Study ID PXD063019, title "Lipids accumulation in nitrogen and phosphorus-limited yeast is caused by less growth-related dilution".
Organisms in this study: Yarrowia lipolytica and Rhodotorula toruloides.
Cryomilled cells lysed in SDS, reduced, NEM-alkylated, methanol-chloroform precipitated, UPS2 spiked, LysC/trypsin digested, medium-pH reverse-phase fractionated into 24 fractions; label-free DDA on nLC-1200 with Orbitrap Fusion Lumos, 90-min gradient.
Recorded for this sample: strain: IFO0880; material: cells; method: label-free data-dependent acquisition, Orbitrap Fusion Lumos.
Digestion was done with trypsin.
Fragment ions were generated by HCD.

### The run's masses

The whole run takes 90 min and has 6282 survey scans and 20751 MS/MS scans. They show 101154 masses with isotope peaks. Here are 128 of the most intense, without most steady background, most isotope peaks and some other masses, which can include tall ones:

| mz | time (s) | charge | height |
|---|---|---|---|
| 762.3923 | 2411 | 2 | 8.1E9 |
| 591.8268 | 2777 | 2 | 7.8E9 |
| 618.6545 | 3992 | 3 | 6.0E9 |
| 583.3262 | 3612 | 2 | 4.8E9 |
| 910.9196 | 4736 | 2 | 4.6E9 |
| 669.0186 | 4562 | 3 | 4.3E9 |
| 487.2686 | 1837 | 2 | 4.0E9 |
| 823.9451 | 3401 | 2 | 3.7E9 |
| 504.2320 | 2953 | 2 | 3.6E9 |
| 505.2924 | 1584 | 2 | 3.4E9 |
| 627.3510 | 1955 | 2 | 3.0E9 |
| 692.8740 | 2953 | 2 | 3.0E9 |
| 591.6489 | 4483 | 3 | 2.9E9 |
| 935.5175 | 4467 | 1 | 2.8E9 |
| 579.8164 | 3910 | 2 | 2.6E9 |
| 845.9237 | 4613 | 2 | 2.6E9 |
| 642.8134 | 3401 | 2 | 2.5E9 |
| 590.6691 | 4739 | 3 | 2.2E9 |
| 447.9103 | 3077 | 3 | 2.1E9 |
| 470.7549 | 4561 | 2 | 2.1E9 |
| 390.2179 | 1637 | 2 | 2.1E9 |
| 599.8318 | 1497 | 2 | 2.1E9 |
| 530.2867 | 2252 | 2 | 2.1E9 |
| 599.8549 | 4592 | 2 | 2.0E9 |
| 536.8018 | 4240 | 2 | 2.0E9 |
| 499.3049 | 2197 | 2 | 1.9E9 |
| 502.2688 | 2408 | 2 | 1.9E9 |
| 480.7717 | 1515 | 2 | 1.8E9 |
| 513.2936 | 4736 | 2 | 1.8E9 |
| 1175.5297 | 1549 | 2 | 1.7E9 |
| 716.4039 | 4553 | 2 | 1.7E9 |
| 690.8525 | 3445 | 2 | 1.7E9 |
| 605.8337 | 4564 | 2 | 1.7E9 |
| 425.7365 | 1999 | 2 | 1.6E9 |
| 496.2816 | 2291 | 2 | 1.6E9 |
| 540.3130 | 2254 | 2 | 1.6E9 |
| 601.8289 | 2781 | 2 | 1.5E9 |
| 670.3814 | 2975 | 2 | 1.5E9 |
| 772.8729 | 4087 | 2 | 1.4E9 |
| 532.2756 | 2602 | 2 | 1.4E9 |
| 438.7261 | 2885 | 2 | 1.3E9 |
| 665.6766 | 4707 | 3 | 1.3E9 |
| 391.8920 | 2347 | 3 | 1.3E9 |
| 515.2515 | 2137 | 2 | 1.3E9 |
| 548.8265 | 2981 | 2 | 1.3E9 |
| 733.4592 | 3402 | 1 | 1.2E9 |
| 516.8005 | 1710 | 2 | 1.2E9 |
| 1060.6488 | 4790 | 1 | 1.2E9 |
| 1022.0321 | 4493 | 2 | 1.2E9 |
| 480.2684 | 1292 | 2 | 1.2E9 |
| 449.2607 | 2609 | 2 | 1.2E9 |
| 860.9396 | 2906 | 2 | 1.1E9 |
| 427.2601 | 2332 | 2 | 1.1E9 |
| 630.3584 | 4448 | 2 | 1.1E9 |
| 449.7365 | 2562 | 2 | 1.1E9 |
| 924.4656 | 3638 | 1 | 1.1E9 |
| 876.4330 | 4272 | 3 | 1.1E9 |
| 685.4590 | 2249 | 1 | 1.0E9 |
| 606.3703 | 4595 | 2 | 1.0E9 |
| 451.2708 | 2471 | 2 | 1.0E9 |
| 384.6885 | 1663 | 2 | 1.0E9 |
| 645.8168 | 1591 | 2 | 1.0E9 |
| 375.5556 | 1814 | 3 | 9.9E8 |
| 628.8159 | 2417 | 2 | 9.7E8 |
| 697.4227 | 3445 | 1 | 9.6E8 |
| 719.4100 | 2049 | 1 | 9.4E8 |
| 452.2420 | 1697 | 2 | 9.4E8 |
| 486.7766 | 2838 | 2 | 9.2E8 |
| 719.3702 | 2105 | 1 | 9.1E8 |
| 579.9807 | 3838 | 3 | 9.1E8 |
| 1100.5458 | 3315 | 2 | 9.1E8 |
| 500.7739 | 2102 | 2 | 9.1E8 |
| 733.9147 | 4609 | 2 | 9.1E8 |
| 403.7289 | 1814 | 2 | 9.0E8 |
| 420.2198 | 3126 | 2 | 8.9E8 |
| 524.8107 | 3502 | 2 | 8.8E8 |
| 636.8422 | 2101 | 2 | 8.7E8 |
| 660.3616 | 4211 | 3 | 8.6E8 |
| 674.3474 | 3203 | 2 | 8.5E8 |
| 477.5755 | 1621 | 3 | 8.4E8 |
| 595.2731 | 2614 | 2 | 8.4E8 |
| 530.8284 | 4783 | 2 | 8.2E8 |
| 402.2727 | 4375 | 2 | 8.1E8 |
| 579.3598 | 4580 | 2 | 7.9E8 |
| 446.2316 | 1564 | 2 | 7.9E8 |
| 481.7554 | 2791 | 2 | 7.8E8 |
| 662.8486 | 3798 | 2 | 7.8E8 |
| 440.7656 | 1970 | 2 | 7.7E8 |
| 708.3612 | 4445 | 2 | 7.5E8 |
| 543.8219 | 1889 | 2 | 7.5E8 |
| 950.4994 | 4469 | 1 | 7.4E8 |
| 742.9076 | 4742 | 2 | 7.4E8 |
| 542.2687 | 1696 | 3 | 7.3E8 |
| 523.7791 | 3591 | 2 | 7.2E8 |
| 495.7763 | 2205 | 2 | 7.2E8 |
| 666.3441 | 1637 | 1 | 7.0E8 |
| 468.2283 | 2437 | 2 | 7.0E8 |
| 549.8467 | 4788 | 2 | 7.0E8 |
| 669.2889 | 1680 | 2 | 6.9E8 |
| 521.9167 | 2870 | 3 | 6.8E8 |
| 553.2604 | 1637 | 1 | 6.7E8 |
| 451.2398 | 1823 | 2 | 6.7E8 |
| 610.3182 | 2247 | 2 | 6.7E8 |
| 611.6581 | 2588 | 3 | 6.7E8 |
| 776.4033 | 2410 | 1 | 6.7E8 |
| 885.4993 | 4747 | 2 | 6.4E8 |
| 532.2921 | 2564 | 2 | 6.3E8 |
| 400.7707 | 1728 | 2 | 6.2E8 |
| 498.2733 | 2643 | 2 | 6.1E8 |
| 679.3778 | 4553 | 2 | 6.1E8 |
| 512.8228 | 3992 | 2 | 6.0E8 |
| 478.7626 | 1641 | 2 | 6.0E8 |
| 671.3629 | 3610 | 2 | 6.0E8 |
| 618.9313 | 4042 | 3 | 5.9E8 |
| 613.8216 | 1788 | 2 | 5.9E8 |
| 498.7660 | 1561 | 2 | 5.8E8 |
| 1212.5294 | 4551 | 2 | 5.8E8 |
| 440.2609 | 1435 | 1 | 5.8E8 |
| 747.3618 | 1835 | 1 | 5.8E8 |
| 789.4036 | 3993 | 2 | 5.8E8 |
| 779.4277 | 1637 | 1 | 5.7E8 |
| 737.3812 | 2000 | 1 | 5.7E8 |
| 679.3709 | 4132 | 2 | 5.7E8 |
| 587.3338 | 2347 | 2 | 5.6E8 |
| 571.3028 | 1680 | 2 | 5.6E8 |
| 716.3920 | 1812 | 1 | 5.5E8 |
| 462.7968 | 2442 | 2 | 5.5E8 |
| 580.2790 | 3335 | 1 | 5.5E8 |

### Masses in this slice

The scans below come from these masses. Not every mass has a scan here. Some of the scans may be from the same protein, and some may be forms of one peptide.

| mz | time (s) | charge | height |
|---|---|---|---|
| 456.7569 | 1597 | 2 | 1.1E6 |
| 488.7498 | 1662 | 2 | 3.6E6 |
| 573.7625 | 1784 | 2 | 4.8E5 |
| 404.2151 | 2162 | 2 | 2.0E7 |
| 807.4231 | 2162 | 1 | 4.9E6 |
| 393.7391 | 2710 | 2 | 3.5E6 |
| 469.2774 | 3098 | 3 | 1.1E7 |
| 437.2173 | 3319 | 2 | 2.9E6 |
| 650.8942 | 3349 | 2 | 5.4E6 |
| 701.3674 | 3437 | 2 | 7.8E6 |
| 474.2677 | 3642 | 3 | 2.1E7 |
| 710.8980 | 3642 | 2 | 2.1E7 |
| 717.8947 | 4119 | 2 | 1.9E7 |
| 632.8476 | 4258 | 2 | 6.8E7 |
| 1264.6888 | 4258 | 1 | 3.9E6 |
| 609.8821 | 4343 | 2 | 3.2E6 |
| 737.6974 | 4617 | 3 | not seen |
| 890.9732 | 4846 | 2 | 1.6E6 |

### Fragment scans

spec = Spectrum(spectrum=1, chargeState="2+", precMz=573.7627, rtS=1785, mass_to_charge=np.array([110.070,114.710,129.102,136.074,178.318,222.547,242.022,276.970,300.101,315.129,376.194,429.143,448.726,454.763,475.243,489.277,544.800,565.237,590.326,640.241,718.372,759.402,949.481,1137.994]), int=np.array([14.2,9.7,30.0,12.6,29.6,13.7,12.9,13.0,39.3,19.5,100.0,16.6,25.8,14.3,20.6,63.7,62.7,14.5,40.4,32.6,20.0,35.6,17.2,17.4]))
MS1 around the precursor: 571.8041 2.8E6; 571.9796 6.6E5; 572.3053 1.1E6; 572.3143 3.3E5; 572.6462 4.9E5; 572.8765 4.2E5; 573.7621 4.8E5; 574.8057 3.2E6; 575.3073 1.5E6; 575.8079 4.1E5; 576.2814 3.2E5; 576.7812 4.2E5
Candidate peptides: unassigned

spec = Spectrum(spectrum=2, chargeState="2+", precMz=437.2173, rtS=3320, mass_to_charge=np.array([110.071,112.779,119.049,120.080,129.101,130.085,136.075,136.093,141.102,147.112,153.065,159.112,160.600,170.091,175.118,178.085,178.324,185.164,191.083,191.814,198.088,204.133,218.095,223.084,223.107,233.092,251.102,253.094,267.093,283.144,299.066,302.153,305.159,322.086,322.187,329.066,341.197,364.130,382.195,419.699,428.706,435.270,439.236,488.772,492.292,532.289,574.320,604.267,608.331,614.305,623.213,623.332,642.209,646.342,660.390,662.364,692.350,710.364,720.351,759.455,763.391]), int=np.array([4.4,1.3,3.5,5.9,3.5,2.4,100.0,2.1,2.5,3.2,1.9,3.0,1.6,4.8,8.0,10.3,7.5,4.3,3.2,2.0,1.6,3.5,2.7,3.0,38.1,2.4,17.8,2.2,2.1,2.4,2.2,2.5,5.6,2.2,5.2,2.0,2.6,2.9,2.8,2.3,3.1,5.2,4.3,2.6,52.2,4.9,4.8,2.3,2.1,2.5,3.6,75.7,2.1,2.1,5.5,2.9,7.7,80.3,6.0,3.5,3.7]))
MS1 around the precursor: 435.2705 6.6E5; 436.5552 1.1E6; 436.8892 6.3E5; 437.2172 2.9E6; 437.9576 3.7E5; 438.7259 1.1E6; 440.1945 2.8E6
Candidate peptides:
- YSMGIFR - 99%
From: Glutathione S-transferase, C-terminal-like protein (FGENESH: predicted gene_7.307, A0A0K3CLG9)
Peaks accounted for: 120.080 = imm F, 136.075 = imm Y, 175.118 = y1, 223.107 = a2, 233.092 = b2-H2O, 251.102 = b2, 302.153 = MGI internal, 305.159 = y2-NH3, 322.187 = y2, 364.130 = b3-H2O, 428.706 = parent-NH3^2+, 435.270 = y3, 492.292 = y4, 623.332 = y5, 692.350 = y6-H2O, 710.364 = y6

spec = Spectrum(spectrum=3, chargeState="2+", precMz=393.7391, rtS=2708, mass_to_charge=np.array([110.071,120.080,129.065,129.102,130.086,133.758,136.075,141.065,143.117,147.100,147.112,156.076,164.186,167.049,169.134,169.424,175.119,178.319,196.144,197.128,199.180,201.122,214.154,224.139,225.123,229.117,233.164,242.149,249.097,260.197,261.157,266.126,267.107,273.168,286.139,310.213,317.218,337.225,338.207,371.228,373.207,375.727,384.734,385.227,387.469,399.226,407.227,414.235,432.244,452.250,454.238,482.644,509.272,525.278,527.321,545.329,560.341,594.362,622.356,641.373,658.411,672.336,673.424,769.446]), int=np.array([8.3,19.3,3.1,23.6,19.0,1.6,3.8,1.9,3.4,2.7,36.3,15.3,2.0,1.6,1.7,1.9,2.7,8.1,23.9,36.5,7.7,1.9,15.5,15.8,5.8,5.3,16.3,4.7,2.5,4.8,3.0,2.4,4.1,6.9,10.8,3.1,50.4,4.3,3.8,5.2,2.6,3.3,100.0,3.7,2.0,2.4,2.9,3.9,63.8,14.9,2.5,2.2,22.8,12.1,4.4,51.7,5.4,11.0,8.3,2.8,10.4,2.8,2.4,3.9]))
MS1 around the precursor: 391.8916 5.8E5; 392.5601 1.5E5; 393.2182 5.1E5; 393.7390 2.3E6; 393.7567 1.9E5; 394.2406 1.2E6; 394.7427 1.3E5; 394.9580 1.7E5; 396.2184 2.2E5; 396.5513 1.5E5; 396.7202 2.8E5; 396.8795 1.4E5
Candidate peptides:
- QLIDGLK - 99%
From: Glutathione S-transferase, C-terminal-like protein (FGENESH: predicted gene_7.307, A0A0K3CLG9)
Peaks accounted for: 129.102 = y1-H2O, 130.086 = y1-NH3, 147.112 = y1, 201.122 = ID-CO internal, 214.154 = a2, 224.139 = b2-H2O, 225.123 = b2-NH3, 229.117 = ID internal, 242.149 = b2, 260.197 = y2, 273.168 = y5^2+, 286.139 = IDG internal, 317.218 = y3, 337.225 = b3-H2O, 338.207 = b3-NH3, 384.734 = parent-H2O^2+, 385.227 = parent-NH3^2+, 399.226 = LIDG internal, 414.235 = y4-H2O, 432.244 = y4, 452.250 = b4-H2O, 509.272 = b5-H2O, 527.321 = y5-H2O, 545.329 = y5, 622.356 = b6-H2O, 658.411 = y6

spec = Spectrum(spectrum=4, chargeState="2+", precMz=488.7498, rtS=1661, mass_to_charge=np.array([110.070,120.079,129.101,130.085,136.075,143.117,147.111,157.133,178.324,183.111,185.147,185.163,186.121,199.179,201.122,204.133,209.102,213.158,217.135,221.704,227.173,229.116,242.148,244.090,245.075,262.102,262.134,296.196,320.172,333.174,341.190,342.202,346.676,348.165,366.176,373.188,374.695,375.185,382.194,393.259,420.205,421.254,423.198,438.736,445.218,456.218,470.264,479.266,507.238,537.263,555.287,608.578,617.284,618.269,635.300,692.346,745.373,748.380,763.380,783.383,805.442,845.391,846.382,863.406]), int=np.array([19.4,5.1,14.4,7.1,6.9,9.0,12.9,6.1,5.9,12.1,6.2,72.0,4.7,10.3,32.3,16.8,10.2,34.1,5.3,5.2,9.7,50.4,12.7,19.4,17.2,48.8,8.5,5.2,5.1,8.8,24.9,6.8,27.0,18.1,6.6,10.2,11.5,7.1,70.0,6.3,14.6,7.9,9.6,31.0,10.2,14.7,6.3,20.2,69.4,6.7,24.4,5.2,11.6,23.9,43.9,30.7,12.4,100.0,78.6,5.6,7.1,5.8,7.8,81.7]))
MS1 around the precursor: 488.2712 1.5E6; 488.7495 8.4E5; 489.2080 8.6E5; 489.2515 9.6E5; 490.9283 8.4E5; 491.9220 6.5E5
Candidate peptides:
- LDLQSSADK - 99%
From: glutamate-5-semialdehyde dehydrogenase (FGENESH: predicted gene_8.504, A0A0K3CIN0)
Peaks accounted for: 129.101 = y1-H2O, 130.085 = y1-NH3, 147.111 = y1, 201.122 = a2, 229.116 = b2, 333.174 = y3, 342.202 = b3, 366.176 = y7-NH3^2+, 374.695 = y7^2+, 420.205 = y4, 423.198 = y8-H2O^2+, 470.264 = b4, 507.238 = y5, 617.284 = y6-H2O, 618.269 = y6-NH3, 635.300 = y6, 748.380 = y7, 845.391 = y8-H2O, 846.382 = y8-NH3, 863.406 = y8

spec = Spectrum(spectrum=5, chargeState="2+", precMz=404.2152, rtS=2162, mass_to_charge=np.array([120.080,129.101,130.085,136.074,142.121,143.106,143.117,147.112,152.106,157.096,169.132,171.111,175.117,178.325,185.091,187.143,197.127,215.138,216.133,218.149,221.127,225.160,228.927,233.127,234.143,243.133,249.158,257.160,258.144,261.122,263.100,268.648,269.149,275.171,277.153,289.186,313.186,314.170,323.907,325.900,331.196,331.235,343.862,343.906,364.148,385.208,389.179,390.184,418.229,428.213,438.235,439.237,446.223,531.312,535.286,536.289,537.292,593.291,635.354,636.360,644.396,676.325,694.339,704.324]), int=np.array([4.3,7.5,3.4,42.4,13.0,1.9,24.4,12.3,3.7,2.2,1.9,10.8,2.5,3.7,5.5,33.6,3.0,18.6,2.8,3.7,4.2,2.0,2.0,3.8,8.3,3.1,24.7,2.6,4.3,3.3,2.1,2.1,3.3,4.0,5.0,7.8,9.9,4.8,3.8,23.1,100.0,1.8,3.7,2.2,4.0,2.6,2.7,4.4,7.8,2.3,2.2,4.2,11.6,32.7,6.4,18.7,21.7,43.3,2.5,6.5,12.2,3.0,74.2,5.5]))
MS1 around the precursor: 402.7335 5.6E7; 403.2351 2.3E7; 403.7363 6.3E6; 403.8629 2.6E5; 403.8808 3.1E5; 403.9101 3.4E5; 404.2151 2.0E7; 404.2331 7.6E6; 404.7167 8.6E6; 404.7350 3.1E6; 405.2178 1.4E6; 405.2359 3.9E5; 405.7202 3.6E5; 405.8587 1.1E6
Candidate peptides:
- ITFDPSK - 98%
From: peptide-methionine (S)-S-oxide reductase (AAT19DRAFT_15902, A0A2T0A553)
Peaks accounted for: 120.080 = imm F, 129.101 = y1-H2O, 130.085 = y1-NH3, 147.112 = y1, 157.096 = PS-CO internal, 185.091 = PS internal, 187.143 = a2, 197.127 = b2-H2O, 215.138 = b2, 216.133 = y2-H2O, 234.143 = y2, 263.100 = FD internal, 313.186 = y3-H2O, 314.170 = y3-NH3, 331.196 = y3, 364.148 = TFD internal, 428.213 = y4-H2O, 446.223 = y4, 593.291 = y5, 676.325 = y6-H2O, 694.339 = y6

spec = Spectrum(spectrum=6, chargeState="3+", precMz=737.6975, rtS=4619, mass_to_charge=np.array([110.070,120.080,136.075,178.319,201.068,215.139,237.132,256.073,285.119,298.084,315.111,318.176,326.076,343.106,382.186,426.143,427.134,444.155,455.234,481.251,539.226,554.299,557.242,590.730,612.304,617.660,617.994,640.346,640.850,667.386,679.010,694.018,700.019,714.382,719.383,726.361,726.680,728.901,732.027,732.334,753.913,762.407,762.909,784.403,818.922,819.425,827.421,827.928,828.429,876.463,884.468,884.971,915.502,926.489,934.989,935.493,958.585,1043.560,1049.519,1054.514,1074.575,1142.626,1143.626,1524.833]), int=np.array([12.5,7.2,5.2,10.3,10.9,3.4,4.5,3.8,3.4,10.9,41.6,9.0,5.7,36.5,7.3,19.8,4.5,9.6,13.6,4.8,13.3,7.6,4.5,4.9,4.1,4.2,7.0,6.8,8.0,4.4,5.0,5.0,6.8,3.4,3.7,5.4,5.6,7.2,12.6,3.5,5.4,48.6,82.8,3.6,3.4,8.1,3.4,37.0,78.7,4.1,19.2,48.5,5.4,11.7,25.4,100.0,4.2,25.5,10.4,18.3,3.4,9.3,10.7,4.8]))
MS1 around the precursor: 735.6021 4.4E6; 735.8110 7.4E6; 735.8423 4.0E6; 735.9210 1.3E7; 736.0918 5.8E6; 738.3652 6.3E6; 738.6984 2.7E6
Candidate peptides:
- NC[+125.0477]TIMPFHVGATFLVHNGK - 99%
From: RHTO0S19e00628g1_1 (RHTO0S_19e00628g, A0A061BF62)
Peaks accounted for: 110.070 = imm H, 120.080 = imm F, 215.139 = TI internal, 237.132 = HV internal, 315.111 = a2, 318.176 = y3, 326.076 = b2-NH3, 343.106 = b2, 382.186 = PFH internal, 426.143 = b3-H2O, 444.155 = b3, 455.234 = y4, 481.251 = PFHV internal, 539.226 = b4-H2O, 554.299 = y5, 557.242 = b4, 640.346 = y12^2+, 640.850 = y12^2+ M+1, 667.386 = y6, 732.027 = parent-NH3^3+, 762.407 = y14^2+, 762.909 = y14^2+ M+1, 818.922 = y15-H2O^2+, 827.928 = y15^2+, 884.468 = y16^2+, 915.502 = y8, 934.989 = y17^2+, 1043.560 = y10, 1142.626 = y11, 1143.626 = y11 M+1

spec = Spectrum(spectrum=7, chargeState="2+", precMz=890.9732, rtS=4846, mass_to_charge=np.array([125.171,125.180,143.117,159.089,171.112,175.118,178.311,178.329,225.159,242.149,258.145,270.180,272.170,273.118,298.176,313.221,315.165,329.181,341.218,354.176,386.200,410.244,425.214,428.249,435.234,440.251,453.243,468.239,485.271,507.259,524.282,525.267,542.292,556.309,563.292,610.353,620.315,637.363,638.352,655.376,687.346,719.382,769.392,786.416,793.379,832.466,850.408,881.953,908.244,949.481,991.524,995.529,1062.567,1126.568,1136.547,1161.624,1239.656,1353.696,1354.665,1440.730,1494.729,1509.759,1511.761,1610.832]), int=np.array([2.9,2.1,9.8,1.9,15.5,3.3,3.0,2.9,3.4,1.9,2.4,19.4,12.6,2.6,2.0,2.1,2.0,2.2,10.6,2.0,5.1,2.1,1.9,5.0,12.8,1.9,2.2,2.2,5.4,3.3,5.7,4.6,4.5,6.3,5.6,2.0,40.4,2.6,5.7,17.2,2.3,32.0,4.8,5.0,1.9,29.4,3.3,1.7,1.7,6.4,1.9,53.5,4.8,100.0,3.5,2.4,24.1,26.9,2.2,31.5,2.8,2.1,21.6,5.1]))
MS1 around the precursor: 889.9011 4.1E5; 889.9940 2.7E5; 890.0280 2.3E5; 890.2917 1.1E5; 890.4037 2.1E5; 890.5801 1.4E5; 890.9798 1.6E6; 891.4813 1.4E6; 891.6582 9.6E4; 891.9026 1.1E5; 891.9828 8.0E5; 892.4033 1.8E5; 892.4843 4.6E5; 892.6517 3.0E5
Candidate peptides:
- AVVASNIMYIVGQYPR - 99%
From: BY PROTMAP: gi|472583837|gb|EMS21461.1| exportin-1 [Rhodosporidium toruloides NP11] gi|647402254|emb|CDR48536.1| RHTO0S18e02212g1_1 [Rhodosporidium toruloides] (FGENESH: predicted gene_4.45, A0A0K3CC03)
Peaks accounted for: 143.117 = a2, 171.112 = b2, 175.118 = y1, 258.145 = VAS internal, 270.180 = b3, 272.170 = y2, 273.118 = ASN internal, 313.221 = a4, 315.165 = SNI internal, 341.218 = b4, 386.200 = ASNI internal, 428.249 = b5, 435.234 = y3, 507.259 = MYIV internal, 524.282 = b6-H2O, 525.267 = b6-NH3, 542.292 = b6, 563.292 = y4, 620.315 = y5, 637.363 = b7-H2O, 638.352 = b7-NH3, 655.376 = b7, 719.382 = y6, 769.392 = b8-NH3, 786.416 = b8, 832.466 = y7, 949.481 = b9, 995.529 = y8, 1062.567 = b10, 1126.568 = y9, 1161.624 = b11, 1239.656 = y10, 1353.696 = y11, 1440.730 = y12, 1494.729 = y13-NH3, 1511.761 = y13, 1610.832 = y14

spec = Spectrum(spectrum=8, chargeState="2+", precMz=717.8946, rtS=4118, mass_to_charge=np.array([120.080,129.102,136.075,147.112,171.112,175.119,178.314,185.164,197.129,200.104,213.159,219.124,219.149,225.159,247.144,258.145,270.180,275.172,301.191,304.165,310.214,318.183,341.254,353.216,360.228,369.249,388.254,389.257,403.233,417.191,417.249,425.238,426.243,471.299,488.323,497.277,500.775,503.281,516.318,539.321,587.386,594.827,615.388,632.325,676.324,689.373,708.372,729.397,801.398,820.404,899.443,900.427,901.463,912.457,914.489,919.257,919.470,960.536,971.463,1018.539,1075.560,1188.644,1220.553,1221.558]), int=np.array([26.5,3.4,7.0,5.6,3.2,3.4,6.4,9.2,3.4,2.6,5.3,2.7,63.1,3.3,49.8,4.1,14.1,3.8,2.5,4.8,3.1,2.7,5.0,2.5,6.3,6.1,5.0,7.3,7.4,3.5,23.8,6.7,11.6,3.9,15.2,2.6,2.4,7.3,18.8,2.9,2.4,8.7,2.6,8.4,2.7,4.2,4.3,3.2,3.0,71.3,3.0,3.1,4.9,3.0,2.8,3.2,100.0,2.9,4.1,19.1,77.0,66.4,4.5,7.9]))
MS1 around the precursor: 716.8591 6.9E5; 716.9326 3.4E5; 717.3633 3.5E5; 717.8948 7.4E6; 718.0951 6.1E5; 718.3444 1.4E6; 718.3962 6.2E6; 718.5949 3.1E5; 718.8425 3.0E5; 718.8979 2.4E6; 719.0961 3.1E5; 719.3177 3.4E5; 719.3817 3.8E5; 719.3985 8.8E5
Candidate peptides:
- FVLGVVTSEDLQK - 99%
From: RHTO0S01e03752g1_1 (RHTO0S_01e03752g, A0A061AER3)
Peaks accounted for: 120.080 = imm F, 129.102 = y1-H2O, 147.112 = y1, 171.112 = LG internal, 185.164 = VL-CO internal, 213.159 = VL internal, 219.149 = a2, 247.144 = b2, 258.145 = y2-NH3, 270.180 = VLG internal, 275.172 = y2, 360.228 = b3, 369.249 = VLGV internal, 388.254 = y3, 389.257 = a4, 417.249 = b4, 488.323 = a5, 503.281 = y4, 516.318 = b5, 594.827 = y11^2+, 615.388 = b6, 632.325 = y5, 820.404 = y7, 901.463 = y8-H2O, 914.489 = b9-H2O, 919.470 = y8, 1018.539 = y9, 1075.560 = y10, 1188.644 = y11

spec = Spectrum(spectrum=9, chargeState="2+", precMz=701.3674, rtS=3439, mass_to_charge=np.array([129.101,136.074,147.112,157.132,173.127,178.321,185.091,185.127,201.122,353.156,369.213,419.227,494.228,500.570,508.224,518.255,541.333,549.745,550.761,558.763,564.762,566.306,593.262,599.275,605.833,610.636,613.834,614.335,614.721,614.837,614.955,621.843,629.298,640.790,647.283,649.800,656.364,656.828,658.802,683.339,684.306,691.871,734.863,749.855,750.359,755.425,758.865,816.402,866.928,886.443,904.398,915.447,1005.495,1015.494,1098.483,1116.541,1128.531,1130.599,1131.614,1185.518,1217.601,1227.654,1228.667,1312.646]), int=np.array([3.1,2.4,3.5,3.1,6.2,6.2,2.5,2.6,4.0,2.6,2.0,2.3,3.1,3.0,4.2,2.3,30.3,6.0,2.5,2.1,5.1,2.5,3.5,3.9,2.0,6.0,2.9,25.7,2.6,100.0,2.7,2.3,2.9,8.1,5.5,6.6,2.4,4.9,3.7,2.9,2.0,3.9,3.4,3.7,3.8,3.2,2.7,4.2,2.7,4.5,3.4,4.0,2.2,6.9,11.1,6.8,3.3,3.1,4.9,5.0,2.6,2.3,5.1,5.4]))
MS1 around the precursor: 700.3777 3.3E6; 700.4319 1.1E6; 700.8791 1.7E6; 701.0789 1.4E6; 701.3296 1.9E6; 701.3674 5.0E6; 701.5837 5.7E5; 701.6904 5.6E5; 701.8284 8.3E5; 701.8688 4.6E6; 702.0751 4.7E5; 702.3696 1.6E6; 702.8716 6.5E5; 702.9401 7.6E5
Candidate peptides:
- ALTTEMVDPPLSK - 99%
From: Delta 8-(E)-sphingolipid desaturase (FGENESH: predicted gene_10.239, A0A0K3CQQ9)
Peaks accounted for: 129.101 = y1-H2O, 147.112 = y1, 157.132 = a2, 185.127 = b2, 369.213 = b4-H2O, 541.333 = y5, 629.298 = b6-H2O, 656.364 = y6, 755.425 = y7, 1015.494 = y9, 1116.541 = y10, 1217.601 = y11

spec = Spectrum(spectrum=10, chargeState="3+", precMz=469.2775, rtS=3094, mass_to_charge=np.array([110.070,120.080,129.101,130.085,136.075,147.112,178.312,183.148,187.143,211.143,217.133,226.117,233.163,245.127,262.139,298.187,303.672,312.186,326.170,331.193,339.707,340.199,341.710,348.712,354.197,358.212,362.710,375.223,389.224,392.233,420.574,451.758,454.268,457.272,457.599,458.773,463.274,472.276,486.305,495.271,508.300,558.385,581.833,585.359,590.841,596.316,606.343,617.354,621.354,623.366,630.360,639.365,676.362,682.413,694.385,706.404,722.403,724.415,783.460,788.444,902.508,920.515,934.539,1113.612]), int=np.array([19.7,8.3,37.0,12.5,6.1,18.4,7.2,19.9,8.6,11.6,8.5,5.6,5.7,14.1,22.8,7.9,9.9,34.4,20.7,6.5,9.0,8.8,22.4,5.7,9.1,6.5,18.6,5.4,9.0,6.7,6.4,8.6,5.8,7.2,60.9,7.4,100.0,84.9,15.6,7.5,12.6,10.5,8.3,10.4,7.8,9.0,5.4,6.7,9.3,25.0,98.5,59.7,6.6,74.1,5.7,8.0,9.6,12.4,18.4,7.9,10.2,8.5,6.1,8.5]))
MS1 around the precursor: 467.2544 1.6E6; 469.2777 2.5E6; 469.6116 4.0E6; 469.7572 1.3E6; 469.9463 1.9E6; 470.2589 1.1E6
Candidate peptides:
- KPFLHTPLPLDK - 99%
From: glutamate-5-semialdehyde dehydrogenase (FGENESH: predicted gene_8.504, A0A0K3CIN0)
Peaks accounted for: 110.070 = imm H, 120.080 = imm F, 129.101 = y1-H2O, 130.085 = y1-NH3, 147.112 = y1, 183.148 = PL-CO internal, 211.143 = PL internal, 217.133 = PF-CO internal, 245.127 = PF internal, 262.139 = y2, 303.672 = b5-NH3^2+, 312.186 = b5^2+, 326.170 = PLD internal, 341.710 = y6^2+, 354.197 = b6-NH3^2+, 358.212 = PFL internal, 362.710 = b6^2+, 375.223 = y3, 392.233 = y7^2+, 451.758 = y8-H2O^2+, 454.268 = y4-H2O, 458.773 = b8-H2O^2+, 463.274 = parent-H2O^3+, 472.276 = y4, 486.305 = b4, 495.271 = PFLH internal, 508.300 = y9-H2O^2+, 581.833 = y10-H2O^2+, 585.359 = y5, 590.841 = y10^2+, 596.316 = PFLHT internal, 606.343 = b5-NH3, 621.354 = b11-H2O^2+, 623.366 = b5, 630.360 = b11^2+, 639.365 = y11^2+, 682.413 = y6, 706.404 = b6-H2O, 724.415 = b6, 783.460 = y7, 902.508 = y8-H2O, 920.515 = y8

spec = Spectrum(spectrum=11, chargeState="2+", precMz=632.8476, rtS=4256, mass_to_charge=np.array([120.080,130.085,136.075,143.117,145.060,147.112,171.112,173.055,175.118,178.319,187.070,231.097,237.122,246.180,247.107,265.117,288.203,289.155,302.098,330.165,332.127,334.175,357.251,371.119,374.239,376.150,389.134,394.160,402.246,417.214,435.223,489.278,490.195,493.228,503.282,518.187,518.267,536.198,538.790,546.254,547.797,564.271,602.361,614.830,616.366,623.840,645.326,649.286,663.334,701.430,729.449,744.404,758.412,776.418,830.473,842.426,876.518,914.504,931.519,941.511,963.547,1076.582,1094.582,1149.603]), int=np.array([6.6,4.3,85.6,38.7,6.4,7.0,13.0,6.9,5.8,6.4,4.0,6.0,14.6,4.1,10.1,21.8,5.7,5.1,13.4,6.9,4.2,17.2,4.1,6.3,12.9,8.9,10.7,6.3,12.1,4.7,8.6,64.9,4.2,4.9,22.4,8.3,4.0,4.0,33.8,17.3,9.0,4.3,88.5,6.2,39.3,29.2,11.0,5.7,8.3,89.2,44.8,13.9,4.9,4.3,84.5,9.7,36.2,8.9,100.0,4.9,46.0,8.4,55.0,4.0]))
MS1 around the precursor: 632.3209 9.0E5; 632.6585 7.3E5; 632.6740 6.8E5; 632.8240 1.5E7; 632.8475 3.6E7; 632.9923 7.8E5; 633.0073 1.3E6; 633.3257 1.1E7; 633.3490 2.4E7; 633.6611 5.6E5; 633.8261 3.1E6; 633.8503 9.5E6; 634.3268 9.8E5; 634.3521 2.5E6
Candidate peptides:
- GIYTEVLSNLR - 99%
From: BY PROTMAP: gi|472583837|gb|EMS21461.1| exportin-1 [Rhodosporidium toruloides NP11] gi|647402254|emb|CDR48536.1| RHTO0S18e02212g1_1 [Rhodosporidium toruloides] (FGENESH: predicted gene_4.45, A0A0K3CC03)
Peaks accounted for: 136.075 = imm Y, 143.117 = a2, 171.112 = b2, 175.118 = y1, 231.097 = TE internal, 237.122 = YT-CO internal, 247.107 = YT-H2O internal, 265.117 = YT internal, 288.203 = y2, 330.165 = TEV internal, 334.175 = b3, 376.150 = YTE-H2O internal, 394.160 = YTE internal, 402.246 = y3, 417.214 = b4-H2O, 435.223 = b4, 489.278 = y4, 493.228 = YTEV internal, 538.790 = y9-H2O^2+, 546.254 = b5-H2O, 547.797 = y9^2+, 564.271 = b5, 602.361 = y5, 623.840 = parent-H2O^2+, 645.326 = b6-H2O, 663.334 = b6, 701.430 = y6, 758.412 = b7-H2O, 776.418 = b7, 830.473 = y7, 931.519 = y8, 1076.582 = y9-H2O, 1094.582 = y9

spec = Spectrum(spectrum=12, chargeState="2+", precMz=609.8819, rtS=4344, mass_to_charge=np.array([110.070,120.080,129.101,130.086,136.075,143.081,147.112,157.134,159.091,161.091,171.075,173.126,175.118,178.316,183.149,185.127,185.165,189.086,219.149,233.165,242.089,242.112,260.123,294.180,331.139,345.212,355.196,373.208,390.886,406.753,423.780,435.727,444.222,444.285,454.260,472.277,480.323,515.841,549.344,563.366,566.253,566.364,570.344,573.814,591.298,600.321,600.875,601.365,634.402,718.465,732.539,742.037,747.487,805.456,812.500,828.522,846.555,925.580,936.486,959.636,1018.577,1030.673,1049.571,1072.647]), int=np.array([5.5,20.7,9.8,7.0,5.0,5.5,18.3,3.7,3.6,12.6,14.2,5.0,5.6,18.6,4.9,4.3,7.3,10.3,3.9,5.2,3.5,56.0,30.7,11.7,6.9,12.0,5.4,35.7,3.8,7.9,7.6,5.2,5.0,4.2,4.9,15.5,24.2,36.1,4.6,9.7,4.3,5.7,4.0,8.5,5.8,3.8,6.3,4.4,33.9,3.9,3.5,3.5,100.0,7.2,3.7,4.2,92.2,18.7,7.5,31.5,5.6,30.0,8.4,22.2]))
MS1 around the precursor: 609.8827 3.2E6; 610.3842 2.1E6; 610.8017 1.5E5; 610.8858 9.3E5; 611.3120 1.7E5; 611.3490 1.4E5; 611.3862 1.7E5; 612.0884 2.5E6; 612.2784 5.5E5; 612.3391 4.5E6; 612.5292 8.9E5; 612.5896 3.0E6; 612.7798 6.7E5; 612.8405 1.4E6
Candidate peptides:
- STALVLARLFK - 99%
From: BY PROTMAP: gi|472583837|gb|EMS21461.1| exportin-1 [Rhodosporidium toruloides NP11] gi|647402254|emb|CDR48536.1| RHTO0S18e02212g1_1 [Rhodosporidium toruloides] (FGENESH: predicted gene_4.45, A0A0K3CC03)
Peaks accounted for: 120.080 = imm F, 129.101 = y1-H2O, 130.086 = y1-NH3, 147.112 = y1, 157.134 = AL-CO internal, 161.091 = a2, 171.075 = b2-H2O, 185.127 = AL internal, 189.086 = b2, 242.112 = b3-H2O, 260.123 = b3, 294.180 = y2, 345.212 = a4, 355.196 = b4-H2O, 373.208 = b4, 406.753 = b8^2+, 423.780 = y7^2+, 454.260 = b5-H2O, 472.277 = b5, 480.323 = y8^2+, 515.841 = y9^2+, 563.366 = y4, 566.364 = y10^2+, 600.875 = parent-H2O^2+, 601.365 = parent-NH3^2+, 634.402 = y5, 747.487 = y6, 812.500 = b8, 846.555 = y7, 925.580 = b9, 959.636 = y8, 1030.673 = y9, 1072.647 = b10

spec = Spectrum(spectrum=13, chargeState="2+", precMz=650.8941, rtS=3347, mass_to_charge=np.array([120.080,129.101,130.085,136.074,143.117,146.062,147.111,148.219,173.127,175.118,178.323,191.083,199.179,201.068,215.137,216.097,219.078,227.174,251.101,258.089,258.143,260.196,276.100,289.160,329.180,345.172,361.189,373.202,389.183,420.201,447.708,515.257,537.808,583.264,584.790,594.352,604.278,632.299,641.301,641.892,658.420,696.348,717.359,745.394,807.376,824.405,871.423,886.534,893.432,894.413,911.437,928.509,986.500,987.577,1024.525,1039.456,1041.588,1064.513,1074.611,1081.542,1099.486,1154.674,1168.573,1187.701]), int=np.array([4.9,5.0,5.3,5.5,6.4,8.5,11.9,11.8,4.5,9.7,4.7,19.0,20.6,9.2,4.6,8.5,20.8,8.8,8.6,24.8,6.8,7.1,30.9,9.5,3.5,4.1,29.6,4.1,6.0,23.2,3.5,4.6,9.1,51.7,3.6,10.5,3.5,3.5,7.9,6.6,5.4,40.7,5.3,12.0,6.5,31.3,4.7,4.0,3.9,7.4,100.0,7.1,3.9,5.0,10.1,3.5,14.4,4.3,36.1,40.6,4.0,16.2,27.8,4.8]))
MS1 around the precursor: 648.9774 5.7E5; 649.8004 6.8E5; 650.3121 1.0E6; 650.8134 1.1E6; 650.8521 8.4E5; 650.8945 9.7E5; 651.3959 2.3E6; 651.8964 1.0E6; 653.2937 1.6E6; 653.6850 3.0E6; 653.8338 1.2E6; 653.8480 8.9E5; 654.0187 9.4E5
Candidate peptides:
- ILSTIDRELLK - 85%
- ILSTLDRELLK - 10%
I/L variants: identical fragment masses.
From: 26S proteasome regulatory subunit 6B homolog (Rt10032_c09g3752, A0A511KIK3)
Peaks accounted for under the best match: 129.101 = y1-H2O, 130.085 = y1-NH3, 147.111 = y1, 199.179 = a2, 227.174 = b2, 260.196 = y2, 537.808 = y9^2+, 594.352 = y10^2+, 641.892 = parent-H2O^2+, 658.420 = y5, 886.534 = y7, 928.509 = b8, 987.577 = y8, 1041.588 = b9, 1074.611 = y9, 1154.674 = b10, 1187.701 = y10

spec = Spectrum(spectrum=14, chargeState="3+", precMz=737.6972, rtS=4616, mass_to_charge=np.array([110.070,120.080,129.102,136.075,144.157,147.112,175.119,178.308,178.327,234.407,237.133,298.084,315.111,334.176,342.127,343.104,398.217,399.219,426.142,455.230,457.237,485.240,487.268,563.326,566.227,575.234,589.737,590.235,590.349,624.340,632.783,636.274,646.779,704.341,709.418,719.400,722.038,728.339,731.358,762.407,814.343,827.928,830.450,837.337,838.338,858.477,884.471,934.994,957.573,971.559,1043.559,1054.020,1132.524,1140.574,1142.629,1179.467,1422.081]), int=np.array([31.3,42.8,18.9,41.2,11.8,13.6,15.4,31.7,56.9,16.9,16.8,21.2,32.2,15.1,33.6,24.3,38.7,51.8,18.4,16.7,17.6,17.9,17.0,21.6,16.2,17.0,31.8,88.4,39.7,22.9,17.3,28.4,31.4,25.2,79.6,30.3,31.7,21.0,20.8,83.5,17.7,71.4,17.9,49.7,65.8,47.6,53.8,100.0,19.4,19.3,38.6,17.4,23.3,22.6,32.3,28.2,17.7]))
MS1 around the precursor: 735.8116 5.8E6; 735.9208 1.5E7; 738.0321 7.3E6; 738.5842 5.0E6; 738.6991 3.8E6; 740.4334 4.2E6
The same precursor as scan 6 and at about the same time. The peaks in common include scan 6's b2, y4, y10, y11, y14^2+, y15^2+, y16^2+ and y17^2+.
Candidate peptides:
- NC[+125.0477]TIMPFHVGATFLVHNGK - 90%
From: RHTO0S19e00628g1_1 (RHTO0S_19e00628g, A0A061BF62)
Peaks accounted for: 110.070 = imm H, 120.080 = imm F, 129.102 = y1-H2O, 147.112 = y1, 315.111 = a2, 343.104 = b2, 399.219 = y7-NH3^2+, 426.142 = b3-H2O, 455.230 = y4, 762.407 = y14^2+, 827.928 = y15^2+, 884.471 = y16^2+, 934.994 = y17^2+, 1043.559 = y10, 1142.629 = y11

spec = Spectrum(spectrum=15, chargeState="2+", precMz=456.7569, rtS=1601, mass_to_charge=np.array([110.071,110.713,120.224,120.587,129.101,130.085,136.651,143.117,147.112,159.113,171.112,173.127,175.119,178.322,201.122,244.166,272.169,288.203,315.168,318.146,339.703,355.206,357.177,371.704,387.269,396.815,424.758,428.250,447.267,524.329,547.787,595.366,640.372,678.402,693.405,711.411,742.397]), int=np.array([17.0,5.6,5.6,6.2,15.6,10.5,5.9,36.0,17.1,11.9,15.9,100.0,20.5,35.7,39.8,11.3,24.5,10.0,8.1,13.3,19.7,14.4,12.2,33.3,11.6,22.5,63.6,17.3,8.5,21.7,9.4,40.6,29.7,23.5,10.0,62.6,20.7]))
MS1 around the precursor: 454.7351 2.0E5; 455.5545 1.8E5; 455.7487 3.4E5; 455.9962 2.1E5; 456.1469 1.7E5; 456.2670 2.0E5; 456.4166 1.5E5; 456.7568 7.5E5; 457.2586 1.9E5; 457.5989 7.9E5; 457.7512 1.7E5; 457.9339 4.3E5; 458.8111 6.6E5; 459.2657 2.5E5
Candidate peptides:
- GIM[+15.9949]AHVLR - 99%
From: FGENESH: predicted gene_16.144 protein (FGENESH: predicted gene_16.144, A0A0K3CRC9)
Peaks accounted for: 110.071 = imm H, 143.117 = a2, 171.112 = b2, 175.119 = y1, 288.203 = y2, 318.146 = b3, 339.703 = y6-CH4SO^2+, 371.704 = y6^2+, 387.269 = y3, 424.758 = parent-CH4SO^2+, 428.250 = y7^2+, 524.329 = y4, 595.366 = y5, 678.402 = y6-CH4SO, 742.397 = y6

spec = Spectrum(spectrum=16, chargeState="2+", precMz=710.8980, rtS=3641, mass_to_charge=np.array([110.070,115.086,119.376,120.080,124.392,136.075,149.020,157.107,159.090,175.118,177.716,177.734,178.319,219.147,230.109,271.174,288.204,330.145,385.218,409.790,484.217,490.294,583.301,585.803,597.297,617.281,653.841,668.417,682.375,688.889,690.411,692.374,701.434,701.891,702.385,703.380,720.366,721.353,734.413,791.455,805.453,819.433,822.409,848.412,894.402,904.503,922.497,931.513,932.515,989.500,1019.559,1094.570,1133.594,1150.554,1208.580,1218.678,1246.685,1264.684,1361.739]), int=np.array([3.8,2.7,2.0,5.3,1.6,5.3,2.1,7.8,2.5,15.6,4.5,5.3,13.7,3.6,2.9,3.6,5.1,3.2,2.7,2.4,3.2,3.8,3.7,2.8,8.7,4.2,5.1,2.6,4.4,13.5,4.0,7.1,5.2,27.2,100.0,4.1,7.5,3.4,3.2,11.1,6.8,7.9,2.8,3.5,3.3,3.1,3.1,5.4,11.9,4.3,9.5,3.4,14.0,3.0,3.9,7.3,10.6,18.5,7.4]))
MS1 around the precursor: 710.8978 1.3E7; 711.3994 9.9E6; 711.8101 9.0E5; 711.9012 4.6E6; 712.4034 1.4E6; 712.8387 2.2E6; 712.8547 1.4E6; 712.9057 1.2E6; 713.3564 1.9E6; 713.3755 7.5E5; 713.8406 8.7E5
Against scan 11, this peptide measures about 156.10 Da heavier. Recurring here: scan 11's y1, y2, y6, y8 and y9. Moved by the same mass: scan 11's b5 to 720.366 (b6 here), b6 to 819.433 (b7 here), b7 to 932.515 (b8 here).
Candidate peptides:
- RGIYTEVLSNLR - 99%
From: BY PROTMAP: gi|472583837|gb|EMS21461.1| exportin-1 [Rhodosporidium toruloides NP11] gi|647402254|emb|CDR48536.1| RHTO0S18e02212g1_1 [Rhodosporidium toruloides] (FGENESH: predicted gene_4.45, A0A0K3CC03)
Peaks accounted for: 136.075 = imm Y, 157.107 = y1-H2O, 175.118 = y1, 271.174 = y2-NH3, 288.204 = y2, 385.218 = y3-NH3, 692.374 = a6, 701.434 = y6, 701.891 = parent-H2O^2+, 702.385 = parent-NH3^2+, 720.366 = b6, 819.433 = b7, 931.513 = y8, 932.515 = b8, 1019.559 = b9, 1094.570 = y9, 1133.594 = b10, 1218.678 = a11, 1246.685 = b11, 1264.684 = y11

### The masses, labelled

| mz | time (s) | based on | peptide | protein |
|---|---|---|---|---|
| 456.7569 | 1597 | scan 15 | GIM[+15.9949]AHVLR | FGENESH: predicted gene_16.144 protein (A0A0K3CRC9) |
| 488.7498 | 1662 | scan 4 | LDLQSSADK | glutamate-5-semialdehyde dehydrogenase (A0A0K3CIN0) |
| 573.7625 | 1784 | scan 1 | unknown | - |
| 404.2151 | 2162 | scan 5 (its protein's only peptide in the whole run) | ITFDPSK | peptide-methionine (S)-S-oxide reductase (A0A2T0A553) (rests on one peptide) |
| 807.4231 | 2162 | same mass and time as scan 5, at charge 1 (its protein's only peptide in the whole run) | ITFDPSK | peptide-methionine (S)-S-oxide reductase (A0A2T0A553) (rests on one peptide) |
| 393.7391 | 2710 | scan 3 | QLIDGLK | Glutathione S-transferase, C-terminal-like protein (A0A0K3CLG9) |
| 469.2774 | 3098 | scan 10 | KPFLHTPLPLDK | glutamate-5-semialdehyde dehydrogenase (A0A0K3CIN0) |
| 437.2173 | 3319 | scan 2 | YSMGIFR | Glutathione S-transferase, C-terminal-like protein (A0A0K3CLG9) |
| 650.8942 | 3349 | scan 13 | ILSTIDRELLK | 26S proteasome regulatory subunit 6B homolog (A0A511KIK3) |
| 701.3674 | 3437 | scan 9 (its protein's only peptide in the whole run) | ALTTEMVDPPLSK | Delta 8-(E)-sphingolipid desaturase (A0A0K3CQQ9) (rests on one peptide) |
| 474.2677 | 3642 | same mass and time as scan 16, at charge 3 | RGIYTEVLSNLR | BY PROTMAP: gi|472583837|gb|EMS21461.1| exportin-1 [Rhodosporidium toruloides NP11] gi|647402254|emb|CDR48536.1| RHTO0S18e02212g1_1 [Rhodosporidium toruloides] (A0A0K3CC03) |
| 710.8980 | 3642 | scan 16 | RGIYTEVLSNLR | BY PROTMAP: gi|472583837|gb|EMS21461.1| exportin-1 [Rhodosporidium toruloides NP11] gi|647402254|emb|CDR48536.1| RHTO0S18e02212g1_1 [Rhodosporidium toruloides] (A0A0K3CC03) |
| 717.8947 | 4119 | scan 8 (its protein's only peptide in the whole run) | FVLGVVTSEDLQK | RHTO0S01e03752g1_1 (A0A061AER3) (rests on one peptide) |
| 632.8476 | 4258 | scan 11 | GIYTEVLSNLR | BY PROTMAP: gi|472583837|gb|EMS21461.1| exportin-1 [Rhodosporidium toruloides NP11] gi|647402254|emb|CDR48536.1| RHTO0S18e02212g1_1 [Rhodosporidium toruloides] (A0A0K3CC03) |
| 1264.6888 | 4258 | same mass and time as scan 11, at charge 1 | GIYTEVLSNLR | BY PROTMAP: gi|472583837|gb|EMS21461.1| exportin-1 [Rhodosporidium toruloides NP11] gi|647402254|emb|CDR48536.1| RHTO0S18e02212g1_1 [Rhodosporidium toruloides] (A0A0K3CC03) |
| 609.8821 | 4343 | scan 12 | STALVLARLFK | BY PROTMAP: gi|472583837|gb|EMS21461.1| exportin-1 [Rhodosporidium toruloides NP11] gi|647402254|emb|CDR48536.1| RHTO0S18e02212g1_1 [Rhodosporidium toruloides] (A0A0K3CC03) |
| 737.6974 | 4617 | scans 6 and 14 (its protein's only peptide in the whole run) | NC[+125.0477]TIMPFHVGATFLVHNGK | RHTO0S19e00628g1_1 (A0A061BF62) (rests on one peptide) |
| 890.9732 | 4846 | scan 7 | AVVASNIMYIVGQYPR | BY PROTMAP: gi|472583837|gb|EMS21461.1| exportin-1 [Rhodosporidium toruloides NP11] gi|647402254|emb|CDR48536.1| RHTO0S18e02212g1_1 [Rhodosporidium toruloides] (A0A0K3CC03) |

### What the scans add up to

- Scans 2 and 3: 2 peptides of Glutathione S-transferase, C-terminal-like protein (FGENESH: predicted gene_7.307, A0A0K3CLG9). These scans cover residues 200-206 and 248-254 of its 263 residues.
- Scans 4 and 10: 2 peptides of glutamate-5-semialdehyde dehydrogenase (FGENESH: predicted gene_8.504, A0A0K3CIN0). These scans cover residues 78-86 and 448-459 of its 462 residues.
- Scans 7, 11, 12 and 16: 4 peptides of BY PROTMAP: gi|472583837|gb|EMS21461.1| exportin-1 [Rhodosporidium toruloides NP11] gi|647402254|emb|CDR48536.1| RHTO0S18e02212g1_1 [Rhodosporidium toruloides] (FGENESH: predicted gene_4.45, A0A0K3CC03). These scans cover residues 416-427, 548-563 and 954-964 of its 1085 residues.